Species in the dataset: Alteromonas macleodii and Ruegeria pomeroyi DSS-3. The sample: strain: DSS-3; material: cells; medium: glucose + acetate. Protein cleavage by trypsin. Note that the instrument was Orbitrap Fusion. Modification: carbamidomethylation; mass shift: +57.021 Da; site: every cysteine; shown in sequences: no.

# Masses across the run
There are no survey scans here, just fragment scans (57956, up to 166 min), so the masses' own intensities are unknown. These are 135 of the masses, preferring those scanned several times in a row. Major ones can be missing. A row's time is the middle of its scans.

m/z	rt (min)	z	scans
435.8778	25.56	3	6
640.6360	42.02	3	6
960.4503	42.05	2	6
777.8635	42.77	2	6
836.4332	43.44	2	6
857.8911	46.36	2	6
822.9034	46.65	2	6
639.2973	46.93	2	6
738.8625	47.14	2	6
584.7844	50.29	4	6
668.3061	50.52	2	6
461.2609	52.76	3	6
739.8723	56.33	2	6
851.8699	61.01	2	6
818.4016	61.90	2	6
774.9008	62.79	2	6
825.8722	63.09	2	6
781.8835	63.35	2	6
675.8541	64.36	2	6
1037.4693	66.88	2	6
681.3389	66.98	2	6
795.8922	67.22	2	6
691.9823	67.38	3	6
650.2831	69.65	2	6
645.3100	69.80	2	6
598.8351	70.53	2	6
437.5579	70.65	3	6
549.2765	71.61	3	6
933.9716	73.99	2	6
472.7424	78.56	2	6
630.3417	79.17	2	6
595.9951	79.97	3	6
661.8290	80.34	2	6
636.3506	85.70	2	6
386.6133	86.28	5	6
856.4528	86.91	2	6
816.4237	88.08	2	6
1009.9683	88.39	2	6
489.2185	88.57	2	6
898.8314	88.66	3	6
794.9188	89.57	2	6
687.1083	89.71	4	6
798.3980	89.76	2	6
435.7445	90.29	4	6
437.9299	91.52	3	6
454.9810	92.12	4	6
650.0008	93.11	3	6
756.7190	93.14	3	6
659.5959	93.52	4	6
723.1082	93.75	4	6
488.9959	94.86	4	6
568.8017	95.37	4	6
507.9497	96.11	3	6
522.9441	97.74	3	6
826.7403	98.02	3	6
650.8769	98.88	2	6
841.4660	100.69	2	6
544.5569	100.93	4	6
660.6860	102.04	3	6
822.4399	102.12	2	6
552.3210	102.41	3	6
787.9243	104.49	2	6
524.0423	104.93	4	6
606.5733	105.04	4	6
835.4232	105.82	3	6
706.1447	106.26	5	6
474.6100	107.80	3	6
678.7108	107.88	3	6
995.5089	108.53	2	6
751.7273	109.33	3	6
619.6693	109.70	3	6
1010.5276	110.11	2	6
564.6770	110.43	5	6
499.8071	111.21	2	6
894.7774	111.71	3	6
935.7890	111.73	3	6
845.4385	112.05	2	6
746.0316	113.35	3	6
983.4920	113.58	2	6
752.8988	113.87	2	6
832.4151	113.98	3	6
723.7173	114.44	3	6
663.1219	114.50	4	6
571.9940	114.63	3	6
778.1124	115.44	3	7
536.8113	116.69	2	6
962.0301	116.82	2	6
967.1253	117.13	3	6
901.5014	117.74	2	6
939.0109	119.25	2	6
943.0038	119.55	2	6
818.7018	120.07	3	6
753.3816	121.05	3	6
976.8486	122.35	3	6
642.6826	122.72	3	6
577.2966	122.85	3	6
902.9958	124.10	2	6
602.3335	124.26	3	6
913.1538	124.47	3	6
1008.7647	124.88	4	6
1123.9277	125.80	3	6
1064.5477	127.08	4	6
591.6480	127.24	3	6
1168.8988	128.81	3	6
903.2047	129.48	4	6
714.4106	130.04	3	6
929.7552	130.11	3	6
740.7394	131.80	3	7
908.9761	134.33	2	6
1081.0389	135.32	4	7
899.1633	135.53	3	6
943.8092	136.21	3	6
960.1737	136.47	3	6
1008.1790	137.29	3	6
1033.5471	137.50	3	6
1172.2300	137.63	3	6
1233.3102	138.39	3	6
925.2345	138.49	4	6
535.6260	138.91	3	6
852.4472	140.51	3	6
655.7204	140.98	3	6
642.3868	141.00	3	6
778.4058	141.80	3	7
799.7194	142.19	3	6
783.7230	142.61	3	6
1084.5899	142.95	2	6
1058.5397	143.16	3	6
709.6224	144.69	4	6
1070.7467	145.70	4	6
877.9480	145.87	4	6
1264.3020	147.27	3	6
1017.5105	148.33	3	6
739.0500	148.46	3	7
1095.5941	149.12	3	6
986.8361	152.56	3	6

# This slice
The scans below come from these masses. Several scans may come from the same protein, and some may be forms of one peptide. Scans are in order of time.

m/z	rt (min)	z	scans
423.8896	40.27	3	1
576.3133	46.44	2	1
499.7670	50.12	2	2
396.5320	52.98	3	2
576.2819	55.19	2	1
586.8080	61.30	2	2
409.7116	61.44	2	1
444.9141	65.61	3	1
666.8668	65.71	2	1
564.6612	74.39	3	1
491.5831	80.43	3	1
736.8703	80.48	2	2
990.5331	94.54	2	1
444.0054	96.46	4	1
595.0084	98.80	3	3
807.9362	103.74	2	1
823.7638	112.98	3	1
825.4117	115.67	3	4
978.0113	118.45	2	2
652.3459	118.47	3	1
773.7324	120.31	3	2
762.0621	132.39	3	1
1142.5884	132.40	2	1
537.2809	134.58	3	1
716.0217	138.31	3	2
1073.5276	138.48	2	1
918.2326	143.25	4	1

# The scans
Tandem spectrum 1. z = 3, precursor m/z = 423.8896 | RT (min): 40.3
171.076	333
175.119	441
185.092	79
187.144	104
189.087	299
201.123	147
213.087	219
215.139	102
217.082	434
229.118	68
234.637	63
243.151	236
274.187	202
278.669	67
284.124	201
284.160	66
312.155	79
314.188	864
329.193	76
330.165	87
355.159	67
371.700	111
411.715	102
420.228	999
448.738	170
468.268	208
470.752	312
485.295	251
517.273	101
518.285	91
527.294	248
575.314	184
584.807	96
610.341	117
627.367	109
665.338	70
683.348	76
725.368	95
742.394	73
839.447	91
Possible identities:
  TDLTPDAAPGRR: 99%
Labelled peaks: y8^2+ 420.228 | y6^2+ 314.188 | y1 175.119 | b2 217.082 | y9^2+ 470.752 | a2 189.087 | y4 485.295 | y10^2+ 527.294 | y4^2+ 243.151 | int. PD 213.087 | y4-NH3 468.268 | int. PDA 284.124 | int. DL-CO 201.123 | y6-NH3 610.341 | y7^2+ 371.700 | y6 627.367 | int. LT-CO 187.144 | y8-NH3^2+ 411.715 | int. LT 215.139 | y11^2+ 584.807 | y7-NH3 725.368 | y10-H2O^2+ 518.285 | y8 839.447 | b3 330.165 | int. PD-CO 185.092 | b3-H2O 312.155 | y7 742.394 | int. DL 229.118 | y5^2+ 278.669 | int. PDAA 355.159 | y4-NH3^2+ 234.637

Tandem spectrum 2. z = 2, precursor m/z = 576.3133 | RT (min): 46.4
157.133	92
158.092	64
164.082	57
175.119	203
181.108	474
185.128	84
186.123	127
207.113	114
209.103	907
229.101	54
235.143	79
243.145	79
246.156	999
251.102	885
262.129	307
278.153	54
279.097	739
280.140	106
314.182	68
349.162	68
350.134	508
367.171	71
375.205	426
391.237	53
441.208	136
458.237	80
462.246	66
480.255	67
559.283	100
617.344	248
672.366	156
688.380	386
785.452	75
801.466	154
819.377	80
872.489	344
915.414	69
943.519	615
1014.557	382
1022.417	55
Possible identities:
  HAASLLTPDAR: 99%
Labelled peaks: y2 246.156 | b2 209.103 | y9 943.519 | a2 181.108 | y10 1014.557 | y8 872.489 | b3-H2O 262.129 | y1 175.119 | y6 672.366 | y4-NH3 441.208 | b3 280.140 | y5 559.283 | y4 458.237 | y7 785.452 | b4 367.171 | b4-H2O 349.162 | b5 480.255 | b5-H2O 462.246 | y1-NH3 158.092
Probably co-isolated: DYALAGGKPMK (2+, m/z 575.80): y2 278.153 | b2 279.097 | b3 350.134 | y3 375.205 | y6 617.344 | y7 688.380 | y8 801.466

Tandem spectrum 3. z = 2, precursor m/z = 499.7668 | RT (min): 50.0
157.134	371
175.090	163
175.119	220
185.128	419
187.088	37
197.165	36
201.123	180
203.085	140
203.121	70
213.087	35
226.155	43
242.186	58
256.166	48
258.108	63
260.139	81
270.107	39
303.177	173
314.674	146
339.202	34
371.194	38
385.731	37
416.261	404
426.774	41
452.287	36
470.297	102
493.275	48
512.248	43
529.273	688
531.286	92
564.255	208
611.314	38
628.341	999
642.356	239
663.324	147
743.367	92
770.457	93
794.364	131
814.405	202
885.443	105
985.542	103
Possible identities:
  LAADPDGIAR: 99%
Labelled peaks: y6 628.341 | b2 185.128 | y4 416.261 | a2 157.134 | y1 175.119 | y8 814.405 | y6^2+ 314.674 | y9 885.443 | y5 531.286 | y7 743.367 | int. AAD 258.108 | b3 256.166 | int. PDG 270.107 | b4 371.194 | y6-NH3 611.314 | int. DP 213.087

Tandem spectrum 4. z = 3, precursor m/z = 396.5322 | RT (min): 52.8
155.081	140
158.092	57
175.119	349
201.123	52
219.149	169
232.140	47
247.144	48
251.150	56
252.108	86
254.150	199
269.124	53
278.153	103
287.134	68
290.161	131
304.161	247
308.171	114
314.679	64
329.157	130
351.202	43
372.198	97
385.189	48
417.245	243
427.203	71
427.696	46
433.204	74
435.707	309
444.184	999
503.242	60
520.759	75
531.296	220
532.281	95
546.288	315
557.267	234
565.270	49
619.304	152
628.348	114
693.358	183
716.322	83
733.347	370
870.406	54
Possible identities:
  FGLHNSDIER: 99%
Labelled peaks: y6 733.347 | y1 175.119 | y7^2+ 435.707 | y2 304.161 | y3 417.245 | y5 619.304 | int. GLH 308.171 | y6-NH3 716.322 | y9^2+ 520.759 | y2-NH3 287.134 | y1-NH3 158.092 | y7 870.406
Probably co-isolated: RGDDLPPGVMK (3+, m/z 395.54): y2 278.153 | b3 329.157 | b4 444.184 | y5 531.296 | b5 557.267 | y6 628.348

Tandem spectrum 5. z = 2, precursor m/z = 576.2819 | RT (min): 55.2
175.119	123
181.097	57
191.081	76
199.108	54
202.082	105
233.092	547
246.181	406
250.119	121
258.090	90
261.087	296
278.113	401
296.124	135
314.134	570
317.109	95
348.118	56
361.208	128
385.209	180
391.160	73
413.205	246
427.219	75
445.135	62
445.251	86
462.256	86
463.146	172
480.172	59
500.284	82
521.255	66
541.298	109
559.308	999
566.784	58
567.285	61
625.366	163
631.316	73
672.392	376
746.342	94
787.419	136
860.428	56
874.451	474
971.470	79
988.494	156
Possible identities:
  YNSDLPTDVK: 99%
Labelled peaks: y5 559.308 | int. PTD 314.134 | y8 874.451 | y2 246.181 | b2 278.113 | y6 672.392 | b2-NH3 261.087 | int. SDLP 413.205 | y7-H2O^2+ 385.209 | b4-NH3 463.146 | y9 988.494 | y7 787.419 | int. PTD-H2O 296.124 | y3 361.208 | a2 250.119 | y5-H2O 541.298 | int. NS 202.082 | int. NSD 317.109 | y4 462.256 | y9-NH3 971.470 | int. DLPT 427.219 | b4 480.172 | int. PT-H2O 181.097 | b3-NH3 348.118 | int. PT 199.108

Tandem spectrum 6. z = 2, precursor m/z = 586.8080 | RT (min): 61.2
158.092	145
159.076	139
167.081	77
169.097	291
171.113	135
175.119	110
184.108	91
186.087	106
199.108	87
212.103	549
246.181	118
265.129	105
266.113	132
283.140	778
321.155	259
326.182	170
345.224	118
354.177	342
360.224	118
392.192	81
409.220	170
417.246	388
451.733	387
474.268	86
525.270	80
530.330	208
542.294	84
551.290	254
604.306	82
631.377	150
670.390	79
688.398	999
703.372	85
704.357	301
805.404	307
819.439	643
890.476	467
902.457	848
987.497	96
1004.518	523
Possible identities:
  APNAMGTLGNVK: 99%
Labelled peaks: y7 688.398 | b3 283.140 | y8 819.439 | int. PN 212.103 | y10 1004.518 | y9 890.476 | y4 417.246 | b4 354.177 | b2 169.097 | y11^2+ 551.290 | y5 530.330 | a4 326.182 | y6 631.377 | int. NA-CO 158.092 | int. LG 171.113 | b3-NH3 266.113 | y2 246.181 | y3 360.224 | int. NA 186.087 | b3-H2O 265.129 | y10-NH3 987.497 | int. PN-CO 184.108 | y7-H2O 670.390
Probably co-isolated: TGLPTTEEGLR (2+, m/z 587.31): b2 159.076 | y1 175.119 | y3 345.224 | y4 474.268 | y6 704.357 | y7 805.404 | y8 902.457

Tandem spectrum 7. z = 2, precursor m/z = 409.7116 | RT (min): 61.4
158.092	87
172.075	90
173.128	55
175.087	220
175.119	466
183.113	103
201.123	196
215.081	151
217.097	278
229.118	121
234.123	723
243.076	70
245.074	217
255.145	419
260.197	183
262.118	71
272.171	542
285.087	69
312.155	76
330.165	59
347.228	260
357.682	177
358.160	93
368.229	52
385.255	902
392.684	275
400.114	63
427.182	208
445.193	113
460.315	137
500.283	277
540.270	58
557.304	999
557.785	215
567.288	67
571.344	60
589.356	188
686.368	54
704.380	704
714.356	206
Possible identities:
  NFGDLPR: 99%
Labelled peaks: y5 557.304 | y3 385.255 | a2 234.123 | y2 272.171 | y1 175.119 | y2-NH3 255.145 | y4 500.283 | y1-NH3 158.092 | b2 262.118 | y6-H2O 686.368 | y3-NH3 368.229
Probably co-isolated: IDELSLK (2+, m/z 409.24): b2 229.118 | y2 260.197 | y3 347.228 | b3 358.160 | y4 460.315 | y5 589.356 | y6 704.380

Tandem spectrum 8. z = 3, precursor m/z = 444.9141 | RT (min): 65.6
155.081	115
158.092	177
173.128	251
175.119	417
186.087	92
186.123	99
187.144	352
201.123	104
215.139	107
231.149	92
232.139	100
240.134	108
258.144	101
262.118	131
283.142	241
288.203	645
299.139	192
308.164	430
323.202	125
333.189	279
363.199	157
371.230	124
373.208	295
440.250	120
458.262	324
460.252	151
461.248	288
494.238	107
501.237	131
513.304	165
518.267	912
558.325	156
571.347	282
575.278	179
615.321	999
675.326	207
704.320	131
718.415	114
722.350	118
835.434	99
Possible identities:
  SLKEIFPGQTGR: 99%
Labelled peaks: y6 615.321 | y5 518.267 | y6^2+ 308.164 | y1 175.119 | b4 458.262 | y4 461.248 | b5 571.347 | y3 333.189 | a2 173.128 | int. PGQ 283.142 | y1-NH3 158.092 | y5-NH3 501.237 | int. LKE 371.230 | b4-H2O 440.250 | int. PG 155.081 | b6 718.415 | int. KE-H2O 240.134 | b2 201.123 | int. KE 258.144 | y2 232.139 | int. GQ 186.087
Probably co-isolated: KLVDGIEDGDLR (3+, m/z 443.90): y2 288.203 | y4 460.252 | b5 513.304 | y5 575.278 | y6 704.320

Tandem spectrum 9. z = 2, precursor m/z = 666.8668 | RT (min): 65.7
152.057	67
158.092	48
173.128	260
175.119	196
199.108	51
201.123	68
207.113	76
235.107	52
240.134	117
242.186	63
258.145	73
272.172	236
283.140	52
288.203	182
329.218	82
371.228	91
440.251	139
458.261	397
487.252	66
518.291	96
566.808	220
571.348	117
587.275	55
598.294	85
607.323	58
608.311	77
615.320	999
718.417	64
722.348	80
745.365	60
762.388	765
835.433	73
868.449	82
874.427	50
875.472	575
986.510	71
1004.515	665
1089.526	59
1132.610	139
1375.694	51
Same neutral mass as scan 8, in a different charge state and at about the same time. Recurring here: scan 8's b2, b4, b5, b6, y1 and y6.
Possible identities:
  SLKEIFPGQTGR: 99%
Labelled peaks: y6 615.320 | y7 762.388 | y9 1004.515 | y8 875.472 | b4 458.261 | a2 173.128 | y10^2+ 566.808 | y1 175.119 | b4-H2O 440.251 | y10 1132.610 | int. KE-H2O 240.134 | b5 571.348 | int. LKE 371.228 | y6-NH3 598.294 | b3 329.218 | int. KE 258.145 | y9-H2O 986.510 | b2 201.123 | int. EIFP 487.252 | b6 718.417 | int. LK 242.186 | y7-NH3 745.365 | int. PGQ 283.140 | y1-NH3 158.092

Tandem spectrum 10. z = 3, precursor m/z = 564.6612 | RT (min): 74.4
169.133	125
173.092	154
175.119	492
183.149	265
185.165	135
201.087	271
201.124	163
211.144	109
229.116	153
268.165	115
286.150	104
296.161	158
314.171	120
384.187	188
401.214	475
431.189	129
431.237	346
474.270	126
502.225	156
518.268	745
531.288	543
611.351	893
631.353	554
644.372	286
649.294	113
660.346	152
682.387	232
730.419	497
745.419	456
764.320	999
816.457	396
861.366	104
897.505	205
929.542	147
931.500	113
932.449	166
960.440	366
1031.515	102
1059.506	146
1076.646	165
Possible identities:
  LDTTGKPIAIAPIPER: 90%
Labelled peaks: y5 611.351 | y1 175.119 | y3 401.214 | y6 682.387 | b9 897.505 | y3-NH3 384.187 | y10 1076.646 | a2 201.124 | b2 229.116 | y2-H2O 286.150
Probably co-isolated: RESEFDPVVISGAGAR (3+, m/z 563.96): y5 431.237 | b4 502.225 | y6 518.268 | y7 631.353 | b5 649.294 | y8 730.419 | b6 764.320 | b8 960.440 | b9 1059.506

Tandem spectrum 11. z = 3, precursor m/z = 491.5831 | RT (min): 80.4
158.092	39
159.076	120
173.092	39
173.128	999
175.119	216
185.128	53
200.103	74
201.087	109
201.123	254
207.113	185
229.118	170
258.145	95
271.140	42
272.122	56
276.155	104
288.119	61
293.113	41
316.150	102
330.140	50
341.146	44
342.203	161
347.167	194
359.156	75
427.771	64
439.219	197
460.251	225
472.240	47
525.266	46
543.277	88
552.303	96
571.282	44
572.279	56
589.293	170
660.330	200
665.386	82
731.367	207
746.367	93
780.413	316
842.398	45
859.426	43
Possible identities:
  SAEALAAQAAEIGDR: 99%
Labelled peaks: y4 460.251 | y1 175.119 | y7 731.367 | y6 660.330 | y3 347.167 | y5 589.293 | b2 159.076 | b6 543.277 | b4 359.156 | b3 288.119 | int. AEA 272.122 | y3-NH3 330.140 | b5 472.240 | b6-H2O 525.266 | y8-NH3 842.398 | b4-H2O 341.146 | y5-H2O 571.282 | y8 859.426 | int. AAQ 271.140 | y1-NH3 158.092
Probably co-isolated: SLDLLYEK (2+, m/z 490.77): b2 201.123 | y2 276.155 | b3 316.150 | y3 439.219 | y4 552.303 | y5 665.386 | y6 780.413

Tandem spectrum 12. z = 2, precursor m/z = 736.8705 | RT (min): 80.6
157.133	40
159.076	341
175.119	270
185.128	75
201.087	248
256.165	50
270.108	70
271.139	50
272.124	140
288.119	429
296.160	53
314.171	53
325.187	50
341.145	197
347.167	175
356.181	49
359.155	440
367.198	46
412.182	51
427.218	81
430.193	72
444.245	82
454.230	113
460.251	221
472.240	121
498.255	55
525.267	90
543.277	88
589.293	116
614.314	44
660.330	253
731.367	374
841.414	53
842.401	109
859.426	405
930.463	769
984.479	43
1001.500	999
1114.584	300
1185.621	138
The same neutral mass as scan 11, at another charge and at about the same time. Recurring here: scan 11's b6, y1, y3, y4, y5, y6, y7 and y8.
Possible identities:
  SAEALAAQAAEIGDR: 99%
Labelled peaks: y10 1001.500 | y9 930.463 | b4 359.155 | b3 288.119 | y8 859.426 | y7 731.367 | b2 159.076 | y11 1114.584 | y1 175.119 | y6 660.330 | int. AE 201.087 | y4 460.251 | b4-H2O 341.145 | y3 347.167 | int. AEA 272.124 | y12 1185.621 | b5 472.240 | y5 589.293 | b5-H2O 454.230 | y8-NH3 842.401 | b6-H2O 525.267 | b6 543.277 | a5 444.245 | int. AL 185.128 | b3-H2O 270.108 | y8-H2O 841.414 | int. EAL 314.171 | int. EAL-H2O 296.160 | int. ALA 256.165 | int. AAQ 271.139 | b7 614.314 | y10-NH3 984.479 | int. AL-CO 157.133

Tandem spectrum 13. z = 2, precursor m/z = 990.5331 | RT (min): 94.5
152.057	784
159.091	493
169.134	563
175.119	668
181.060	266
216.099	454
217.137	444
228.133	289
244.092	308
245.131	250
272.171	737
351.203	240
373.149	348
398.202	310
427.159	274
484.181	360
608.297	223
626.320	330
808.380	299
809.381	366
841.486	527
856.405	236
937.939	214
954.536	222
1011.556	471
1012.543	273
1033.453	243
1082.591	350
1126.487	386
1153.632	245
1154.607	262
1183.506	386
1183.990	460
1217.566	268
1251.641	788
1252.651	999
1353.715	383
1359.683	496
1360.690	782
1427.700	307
Possible identities:
  AALAGSGVEAAAGPAALVEAGAR: 90%
Labelled peaks: y1 175.119 | y11 1011.556 | y15 1353.715 | y12 1082.591 | y13 1153.632 | y10 954.536

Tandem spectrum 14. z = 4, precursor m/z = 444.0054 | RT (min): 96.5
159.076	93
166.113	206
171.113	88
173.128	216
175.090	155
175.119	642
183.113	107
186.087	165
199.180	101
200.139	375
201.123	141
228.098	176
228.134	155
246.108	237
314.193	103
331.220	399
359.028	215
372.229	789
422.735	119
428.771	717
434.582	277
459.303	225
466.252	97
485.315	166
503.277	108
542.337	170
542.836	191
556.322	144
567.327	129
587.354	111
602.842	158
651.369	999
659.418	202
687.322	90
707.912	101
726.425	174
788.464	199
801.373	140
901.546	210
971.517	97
Possible identities:
  LSGTLPAKFEGLLDRR: 99%
Labelled peaks: y11^2+ 651.369 | y1 175.119 | y2 331.220 | y11^3+ 434.582 | int. SGT 246.108 | a2 173.128 | y2^2+ 166.113 | int. SGT-H2O 228.098 | y10^2+ 602.842 | b2 201.123 | y9^2+ 567.327 | y8^2+ 503.277 | b2-H2O 183.113 | y2-NH3 314.193 | y12^2+ 707.912
Probably co-isolated: MANILESLGVRK (3+, m/z 444.26): y4 459.303 | y6 659.418 | y7 788.464 | y8 901.546

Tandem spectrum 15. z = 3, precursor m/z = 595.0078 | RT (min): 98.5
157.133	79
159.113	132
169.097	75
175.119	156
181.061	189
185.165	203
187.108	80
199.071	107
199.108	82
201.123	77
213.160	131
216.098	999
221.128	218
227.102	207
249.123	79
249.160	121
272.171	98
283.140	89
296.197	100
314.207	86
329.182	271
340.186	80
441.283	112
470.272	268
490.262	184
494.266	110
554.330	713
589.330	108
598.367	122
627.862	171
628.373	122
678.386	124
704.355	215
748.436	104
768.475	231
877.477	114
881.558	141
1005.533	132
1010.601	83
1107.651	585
Possible identities:
  SQLVTFPELGLKPTPR: 99%
Labelled peaks: b2 216.098 | y10^2+ 554.330 | y10 1107.651 | b3 329.182 | y4 470.272 | y7 768.475 | int. TF-CO 221.128 | int. PE 227.102 | int. LV-CO 185.165 | y11^2+ 627.862 | y1 175.119 | y8 881.558 | int. LV 213.160 | y12^2+ 678.386 | y5 598.367 | y8^2+ 441.283 | parent-NH3^3+ 589.330 | b2-NH3 199.071 | int. LVT-H2O 296.197 | y2 272.171 | int. LVT 314.207 | y9 1010.601 | int. PT 199.108 | int. PEL 340.186 | int. TF 249.123 | int. VT 201.123

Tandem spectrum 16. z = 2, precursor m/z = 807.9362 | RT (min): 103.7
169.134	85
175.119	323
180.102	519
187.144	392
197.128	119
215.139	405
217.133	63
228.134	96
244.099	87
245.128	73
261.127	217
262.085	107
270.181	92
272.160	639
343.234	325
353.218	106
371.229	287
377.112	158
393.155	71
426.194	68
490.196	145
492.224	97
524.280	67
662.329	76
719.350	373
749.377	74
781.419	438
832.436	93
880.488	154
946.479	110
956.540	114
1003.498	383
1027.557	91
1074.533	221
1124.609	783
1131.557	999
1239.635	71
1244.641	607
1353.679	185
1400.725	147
Possible identities:
  VPVTCAVSPGYIVPR: 45%
Labelled peaks: b11 1131.557 | b12 1244.641 | y1 175.119 | y13-H2O 1400.725 | b2 197.128 | a2 169.134
Probably co-isolated: IM[+15.9949]NDPFVGSLTFTR (2+, m/z 807.40): b2 261.127 | b4 490.196 | y4 524.280 | y7 781.419 | y8 880.488 | y9 1027.557 | y10 1124.609 | y11 1239.635 | y12 1353.679

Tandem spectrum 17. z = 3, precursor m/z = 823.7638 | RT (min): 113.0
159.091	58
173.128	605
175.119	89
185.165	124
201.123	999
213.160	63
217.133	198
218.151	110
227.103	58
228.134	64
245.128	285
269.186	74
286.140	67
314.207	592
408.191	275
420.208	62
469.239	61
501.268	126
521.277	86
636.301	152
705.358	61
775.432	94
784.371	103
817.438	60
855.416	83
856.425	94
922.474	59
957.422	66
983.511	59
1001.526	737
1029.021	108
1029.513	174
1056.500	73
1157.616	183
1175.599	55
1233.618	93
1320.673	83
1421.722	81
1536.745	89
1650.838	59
Possible identities:
  TVIVPFYLDTYGVPEGGKLSDAK: 90%
Labelled peaks: b2 201.123 | y10 1001.526 | a2 173.128 | b3 314.207 | int. PF 245.128 | int. PFY 408.191 | int. PF-CO 217.133 | y12 1157.616 | int. PFYLD 636.301 | y10^2+ 501.268 | int. VI-CO 185.165 | y2 218.151 | y19^2+ 1029.021 | y8 775.432 | y15 1536.745 | int. PFYL 521.277 | y13 1320.673 | y14 1421.722 | int. VI 213.160 | y4 420.208 | int. PEGGK 469.239 | y10-H2O 983.511 | int. PE 227.103

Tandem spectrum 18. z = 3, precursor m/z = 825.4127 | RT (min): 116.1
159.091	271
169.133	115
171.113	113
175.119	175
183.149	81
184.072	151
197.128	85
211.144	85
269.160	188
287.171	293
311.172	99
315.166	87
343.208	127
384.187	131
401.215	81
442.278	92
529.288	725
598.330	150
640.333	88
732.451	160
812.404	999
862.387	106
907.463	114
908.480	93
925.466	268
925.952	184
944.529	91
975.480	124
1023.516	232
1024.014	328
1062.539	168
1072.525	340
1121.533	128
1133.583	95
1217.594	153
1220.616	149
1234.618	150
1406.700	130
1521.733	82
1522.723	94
Possible identities:
  GSGINPVSQLDWSAHIPADWPAR: 99%
Labelled peaks: y7 812.404 | y4 529.288 | y18^2+ isotope 1024.014 | a4 287.171 | imm. W 159.091 | y18^2+ 1023.516 | y1 175.119 | y9 1062.539 | b3-H2O 184.072 | y11 1220.616 | y12 1406.700 | y3 343.208 | int. PV-CO 169.133 | int. GI 171.113 | int. NPV 311.172 | y10 1133.583 | int. PVSQLD 640.333 | b4 315.166 | int. IP 211.144 | int. PV 197.128 | y13 1521.733 | int. IP-CO 183.149

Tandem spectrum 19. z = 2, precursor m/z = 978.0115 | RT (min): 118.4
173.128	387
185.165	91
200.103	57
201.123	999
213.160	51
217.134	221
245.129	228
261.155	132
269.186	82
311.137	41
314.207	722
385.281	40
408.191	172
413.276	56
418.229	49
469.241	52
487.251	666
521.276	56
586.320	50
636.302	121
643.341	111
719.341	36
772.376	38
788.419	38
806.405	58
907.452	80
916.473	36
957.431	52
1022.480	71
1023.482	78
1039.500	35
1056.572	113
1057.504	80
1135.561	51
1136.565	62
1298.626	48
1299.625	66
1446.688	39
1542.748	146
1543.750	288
Compared with scan 17, the neutral mass is about 514.26 Da lighter. The peaks in common include that scan's b2 and b3. Moved by the same mass: that scan's y12 to 643.341 (y7 here), y13 to 806.405 (y8 here), y14 to 907.452 (y9 here), y15 to 1022.480 (y10 here).
Possible identities:
  TVIVPFYLDTYGVPEGGK: 99%
Labelled peaks: b2 201.123 | b3 314.207 | y5 487.251 | a2 173.128 | int. PF 245.129 | int. PF-CO 217.134 | int. PFY 408.191 | y14 1542.748 | y3 261.155 | int. PFYLD 636.302 | y7 643.341 | int. VI-CO 185.165 | y9 907.452 | y10 isotope 1023.482 | y10 1022.480 | y12 isotope 1299.625 | y11 isotope 1136.565 | y8 806.405 | int. PFYL 521.276 | b4 413.276 | y5-H2O 469.241 | int. VI 213.160 | y11 1135.561 | y6 586.320 | y12 1298.626 | int. FY 311.137 | a4 385.281

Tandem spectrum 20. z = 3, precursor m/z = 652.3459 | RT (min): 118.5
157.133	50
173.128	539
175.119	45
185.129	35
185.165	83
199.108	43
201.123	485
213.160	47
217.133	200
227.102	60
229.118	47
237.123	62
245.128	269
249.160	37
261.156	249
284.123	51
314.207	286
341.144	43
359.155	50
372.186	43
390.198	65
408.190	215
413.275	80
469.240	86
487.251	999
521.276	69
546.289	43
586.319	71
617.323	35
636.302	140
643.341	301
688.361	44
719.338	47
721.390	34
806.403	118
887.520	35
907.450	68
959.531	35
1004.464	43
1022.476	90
Same neutral mass as scan 19, at another charge and at about the same time. The peaks in common include that scan's b4, y3, y5, y6, y7, y8, y9 and y10.
Possible identities:
  TVIVPFYLDTYGVPEGGK: 99%
Labelled peaks: y5 487.251 | a2 173.128 | b2 201.123 | y7 643.341 | b3 314.207 | int. PF 245.128 | y3 261.156 | int. PFY 408.190 | int. PF-CO 217.133 | int. PFYLD 636.302 | y8 806.403 | y10 1022.476 | y5-H2O 469.240 | int. VI-CO 185.165 | b4 413.275 | y6 586.319 | int. PFYL 521.276 | y9 907.450 | y4 390.198 | int. PE 227.102 | int. PEG 284.123 | int. LD 229.118 | int. VI 213.160 | y10-H2O 1004.464 | y4-H2O 372.186 | int. PE-CO 199.108 | int. PEGG 341.144

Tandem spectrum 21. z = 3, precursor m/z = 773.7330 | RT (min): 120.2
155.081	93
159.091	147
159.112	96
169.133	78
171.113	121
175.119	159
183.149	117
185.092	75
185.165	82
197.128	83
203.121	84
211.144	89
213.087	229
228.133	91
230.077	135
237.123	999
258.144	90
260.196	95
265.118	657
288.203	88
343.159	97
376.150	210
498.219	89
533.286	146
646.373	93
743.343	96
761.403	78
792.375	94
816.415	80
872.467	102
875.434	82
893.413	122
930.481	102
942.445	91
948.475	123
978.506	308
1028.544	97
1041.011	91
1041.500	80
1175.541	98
Possible identities:
  TYVPDYIFTCRPATFNLLK: 60%
Labelled peaks: a2 237.123 | b2 265.118 | y16^2+ 978.506 | int. PDY 376.150 | y14^2+ 872.467 | y2 260.196

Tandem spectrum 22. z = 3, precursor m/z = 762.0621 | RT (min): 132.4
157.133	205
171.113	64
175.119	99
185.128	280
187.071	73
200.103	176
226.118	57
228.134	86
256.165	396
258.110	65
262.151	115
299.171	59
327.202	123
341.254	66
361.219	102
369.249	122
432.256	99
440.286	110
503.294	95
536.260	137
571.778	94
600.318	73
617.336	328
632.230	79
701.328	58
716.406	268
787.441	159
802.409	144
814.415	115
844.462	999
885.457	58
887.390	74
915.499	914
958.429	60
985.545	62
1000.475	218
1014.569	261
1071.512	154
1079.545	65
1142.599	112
Possible identities:
  ALALACDVADAAQVAGAVNAAVSR: 99%
Labelled peaks: y9 844.462 | y10 915.499 | b3 256.165 | y6 617.336 | b2 185.128 | y7 716.406 | y11 1014.569 | b10 1000.475 | a2 157.133 | int. AQ 200.103 | y8 787.441 | b11 1071.512 | b4 369.249 | b8 814.415 | y2 262.151 | b5 440.286 | y3 361.219 | y4 432.256 | y1 175.119 | y5 503.294 | int. QV 228.134 | int. AD 187.071 | b6 600.318 | a4 341.254 | int. ADA 258.110 | int. VA 171.113 | int. AQV 299.171 | b9 885.457

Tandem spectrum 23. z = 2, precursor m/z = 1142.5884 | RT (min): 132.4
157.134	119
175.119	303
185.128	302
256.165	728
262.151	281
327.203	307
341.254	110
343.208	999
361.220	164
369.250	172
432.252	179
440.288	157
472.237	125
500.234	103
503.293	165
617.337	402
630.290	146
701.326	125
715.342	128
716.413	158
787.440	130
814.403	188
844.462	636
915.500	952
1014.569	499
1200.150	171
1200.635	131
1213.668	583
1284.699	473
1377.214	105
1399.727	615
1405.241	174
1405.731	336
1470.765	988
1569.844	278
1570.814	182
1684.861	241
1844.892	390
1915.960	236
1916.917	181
The same neutral mass as scan 22, in a different charge state and at about the same time. Recurring here: that scan's y4, y5, y6, y7, y8, y9, y10 and y11.
Possible identities:
  ALALACDVADAAQVAGAVNAAVSR: 99%
Labelled peaks: y3-H2O 343.208 | y16 1470.765 | y10 915.500 | b3 256.165 | y9 844.462 | y15 1399.727 | y13 1213.668 | y11 1014.569 | y14 1284.699 | y6 617.337 | y19 1844.892 | y1 175.119 | b2 185.128 | y2 262.151 | y17 1569.844 | y18 1684.861 | b8 814.403 | y4 432.252 | b4 369.250 | y5 503.293 | y3 361.220 | y7 716.413 | b5 440.288 | y8 787.440 | b7 715.342 | a2 157.134 | a4 341.254

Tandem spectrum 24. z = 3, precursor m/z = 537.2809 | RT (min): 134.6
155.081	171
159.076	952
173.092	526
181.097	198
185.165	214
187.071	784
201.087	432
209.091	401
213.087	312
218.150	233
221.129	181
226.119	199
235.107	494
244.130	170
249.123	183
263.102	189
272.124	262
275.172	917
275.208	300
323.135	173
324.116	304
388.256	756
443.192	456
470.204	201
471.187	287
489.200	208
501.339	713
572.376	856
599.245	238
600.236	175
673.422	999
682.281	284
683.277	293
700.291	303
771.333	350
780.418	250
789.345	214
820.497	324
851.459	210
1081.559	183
Possible identities: none found
Seems to contain ions of: QPDFETAFTALLGAK (3+, m/z 536.95): y2 218.150 | b2 226.119 | y3 275.172 | y4 388.256 | y5 501.339 | y6 572.376 | y7 673.422 | b7 789.345 | y8 820.497

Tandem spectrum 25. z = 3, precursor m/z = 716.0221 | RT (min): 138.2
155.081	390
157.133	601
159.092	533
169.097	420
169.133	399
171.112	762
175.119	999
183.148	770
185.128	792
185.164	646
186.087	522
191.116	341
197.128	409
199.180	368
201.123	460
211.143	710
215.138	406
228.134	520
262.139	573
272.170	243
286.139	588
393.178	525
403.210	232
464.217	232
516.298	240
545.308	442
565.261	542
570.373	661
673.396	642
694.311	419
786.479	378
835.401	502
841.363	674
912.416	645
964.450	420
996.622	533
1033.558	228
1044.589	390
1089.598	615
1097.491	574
Possible identities:
  VSTFGYAPLINAAFETAMDK: 90%
Labelled peaks: y7 841.363 | y8 912.416 | y10 1097.491 | y2 262.139 | y5 565.261 | y3 393.178 | b2-H2O 169.097 | y6 694.311 | y4 464.217

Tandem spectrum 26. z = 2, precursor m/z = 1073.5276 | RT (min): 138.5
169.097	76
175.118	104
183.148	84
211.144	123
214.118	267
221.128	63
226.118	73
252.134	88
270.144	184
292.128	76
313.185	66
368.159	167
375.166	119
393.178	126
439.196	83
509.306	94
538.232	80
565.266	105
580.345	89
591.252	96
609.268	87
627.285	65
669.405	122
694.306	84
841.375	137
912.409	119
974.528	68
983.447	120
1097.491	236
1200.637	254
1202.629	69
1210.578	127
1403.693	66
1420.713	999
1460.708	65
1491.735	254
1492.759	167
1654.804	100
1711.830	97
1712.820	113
Same neutral mass as scan 25, in a different charge state and at about the same time. Shared peaks include that scan's y3, y5, y6, y7, y8 and y10.
Possible identities:
  VSTFGYAPLINAAFETAMDK: 99%
Labelled peaks: y13 1420.713 | y14 1491.735 | y10 1097.491 | b3-H2O 270.144 | int. FGY 368.159 | y7 841.375 | y11 1210.578 | y3 393.178 | int. PL 211.144 | y9 983.447 | y8 912.409 | y3-H2O 375.166 | y16 isotope 1712.820 | y5 565.266 | y15 1654.804 | y16 1711.830 | int. PLINA 509.306 | int. PLINAA 580.345 | y6 694.306 | int. PL-CO 183.148 | int. FGYA 439.196 | b2-H2O 169.097 | int. GYA 292.128 | y13-NH3 1403.693

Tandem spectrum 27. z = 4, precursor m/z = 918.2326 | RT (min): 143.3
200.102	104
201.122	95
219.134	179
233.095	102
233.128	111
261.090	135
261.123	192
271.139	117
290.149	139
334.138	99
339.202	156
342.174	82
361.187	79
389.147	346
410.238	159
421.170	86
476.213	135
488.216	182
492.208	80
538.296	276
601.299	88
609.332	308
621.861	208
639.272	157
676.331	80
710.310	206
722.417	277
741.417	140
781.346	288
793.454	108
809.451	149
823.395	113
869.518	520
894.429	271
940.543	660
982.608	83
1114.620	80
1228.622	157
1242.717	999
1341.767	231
Possible identities: unassigned
Seems to contain ions of: MEQVLGDIDKVILDGEGSGSQGVVPYLPLNELRK (4+, m/z 917.98): b2 261.090 | b3 389.147 | b4 488.216 | b5 601.299 | y7 869.518 | y8 982.608 | b11 1228.622 | y10 1242.717

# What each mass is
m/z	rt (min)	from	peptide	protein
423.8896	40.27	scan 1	TDLTPDAAPGRR	pstA
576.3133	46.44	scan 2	HAASLLTPDAR	pstA
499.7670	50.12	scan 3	LAADPDGIAR	Threonylcarbamoyl-AMP synthase (Q5LX83)
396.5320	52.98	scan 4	FGLHNSDIER	Uncharacterized protein (Q5LU37)
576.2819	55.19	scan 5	YNSDLPTDVK	Uncharacterized protein (Q5LU37)
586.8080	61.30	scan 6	APNAMGTLGNVK	Uncharacterized protein (Q5LU37)
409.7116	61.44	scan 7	NFGDLPR	Uncharacterized protein (Q5LU37)
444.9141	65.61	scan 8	SLKEIFPGQTGR	Uncharacterized protein (Q5LU37)
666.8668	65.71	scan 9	SLKEIFPGQTGR	Uncharacterized protein (Q5LU37)
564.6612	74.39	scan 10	LDTTGKPIAIAPIPER	Threonylcarbamoyl-AMP synthase (Q5LX83)
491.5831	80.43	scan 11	SAEALAAQAAEIGDR	20-beta-hydroxysteroid dehydrogenase, putative (Q5LMX2)
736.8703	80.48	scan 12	SAEALAAQAAEIGDR	20-beta-hydroxysteroid dehydrogenase, putative (Q5LMX2)
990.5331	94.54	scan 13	AALAGSGVEAAAGPAALVEAGAR	-
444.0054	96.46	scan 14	LSGTLPAKFEGLLDRR	Uncharacterized protein (Q5LU37)
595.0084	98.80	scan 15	SQLVTFPELGLKPTPR	Uncharacterized protein (Q5LU37)
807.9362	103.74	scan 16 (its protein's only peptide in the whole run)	VPVTCAVSPGYIVPR (only a guess)	L-gulonate 3-dehydrogenase (Q5LTE7), if the peptide is right (rests on one peptide)
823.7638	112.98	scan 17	TVIVPFYLDTYGVPEGGKLSDAK	Uncharacterized protein (Q5LU37)
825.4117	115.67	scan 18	GSGINPVSQLDWSAHIPADWPAR	20-beta-hydroxysteroid dehydrogenase, putative (Q5LMX2)
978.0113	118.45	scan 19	TVIVPFYLDTYGVPEGGK	Uncharacterized protein (Q5LU37)
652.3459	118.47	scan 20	TVIVPFYLDTYGVPEGGK	Uncharacterized protein (Q5LU37)
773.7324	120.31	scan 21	TYVPDYIFTCRPATFNLLK (uncertain)	Uncharacterized protein (Q5LU37), if the peptide is right
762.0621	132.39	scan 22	ALALACDVADAAQVAGAVNAAVSR	20-beta-hydroxysteroid dehydrogenase, putative (Q5LMX2)
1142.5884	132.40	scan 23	ALALACDVADAAQVAGAVNAAVSR	20-beta-hydroxysteroid dehydrogenase, putative (Q5LMX2)
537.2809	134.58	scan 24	unlabelled	-
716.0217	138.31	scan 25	VSTFGYAPLINAAFETAMDK	pstA
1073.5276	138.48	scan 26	VSTFGYAPLINAAFETAMDK	pstA
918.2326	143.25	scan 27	unlabelled	-

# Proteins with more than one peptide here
- Scans 1, 2, 25 and 26: 3 peptides of Phosphate transport system permease protein PstA (pstA, Q5LS20). These scans cover residues 2-24 and 95-114 of its 450 residues.
- Scans 3 and 10: 2 peptides of Threonylcarbamoyl-AMP synthase (SPO0297, Q5LX83). These scans cover residues 9-18 and 282-297 of its 316 residues.
- Scans 4, 5, 6, 7, 8, 9, 14, 15, 17, 19 and 20: 9 peptides of Uncharacterized protein (SPO1221, Q5LU37). These scans cover residues 19-34, 109-120, 124-146, 184-199, 220-229, 261-267, 328-339 and 636-645 of its 660 residues. Scan 21 may belong here too.
- Scans 11, 12, 18, 22 and 23: 3 peptides of 20-beta-hydroxysteroid dehydrogenase, putative (SPO3440, Q5LMX2). These scans cover residues 39-77 and 196-218 of its 250 residues.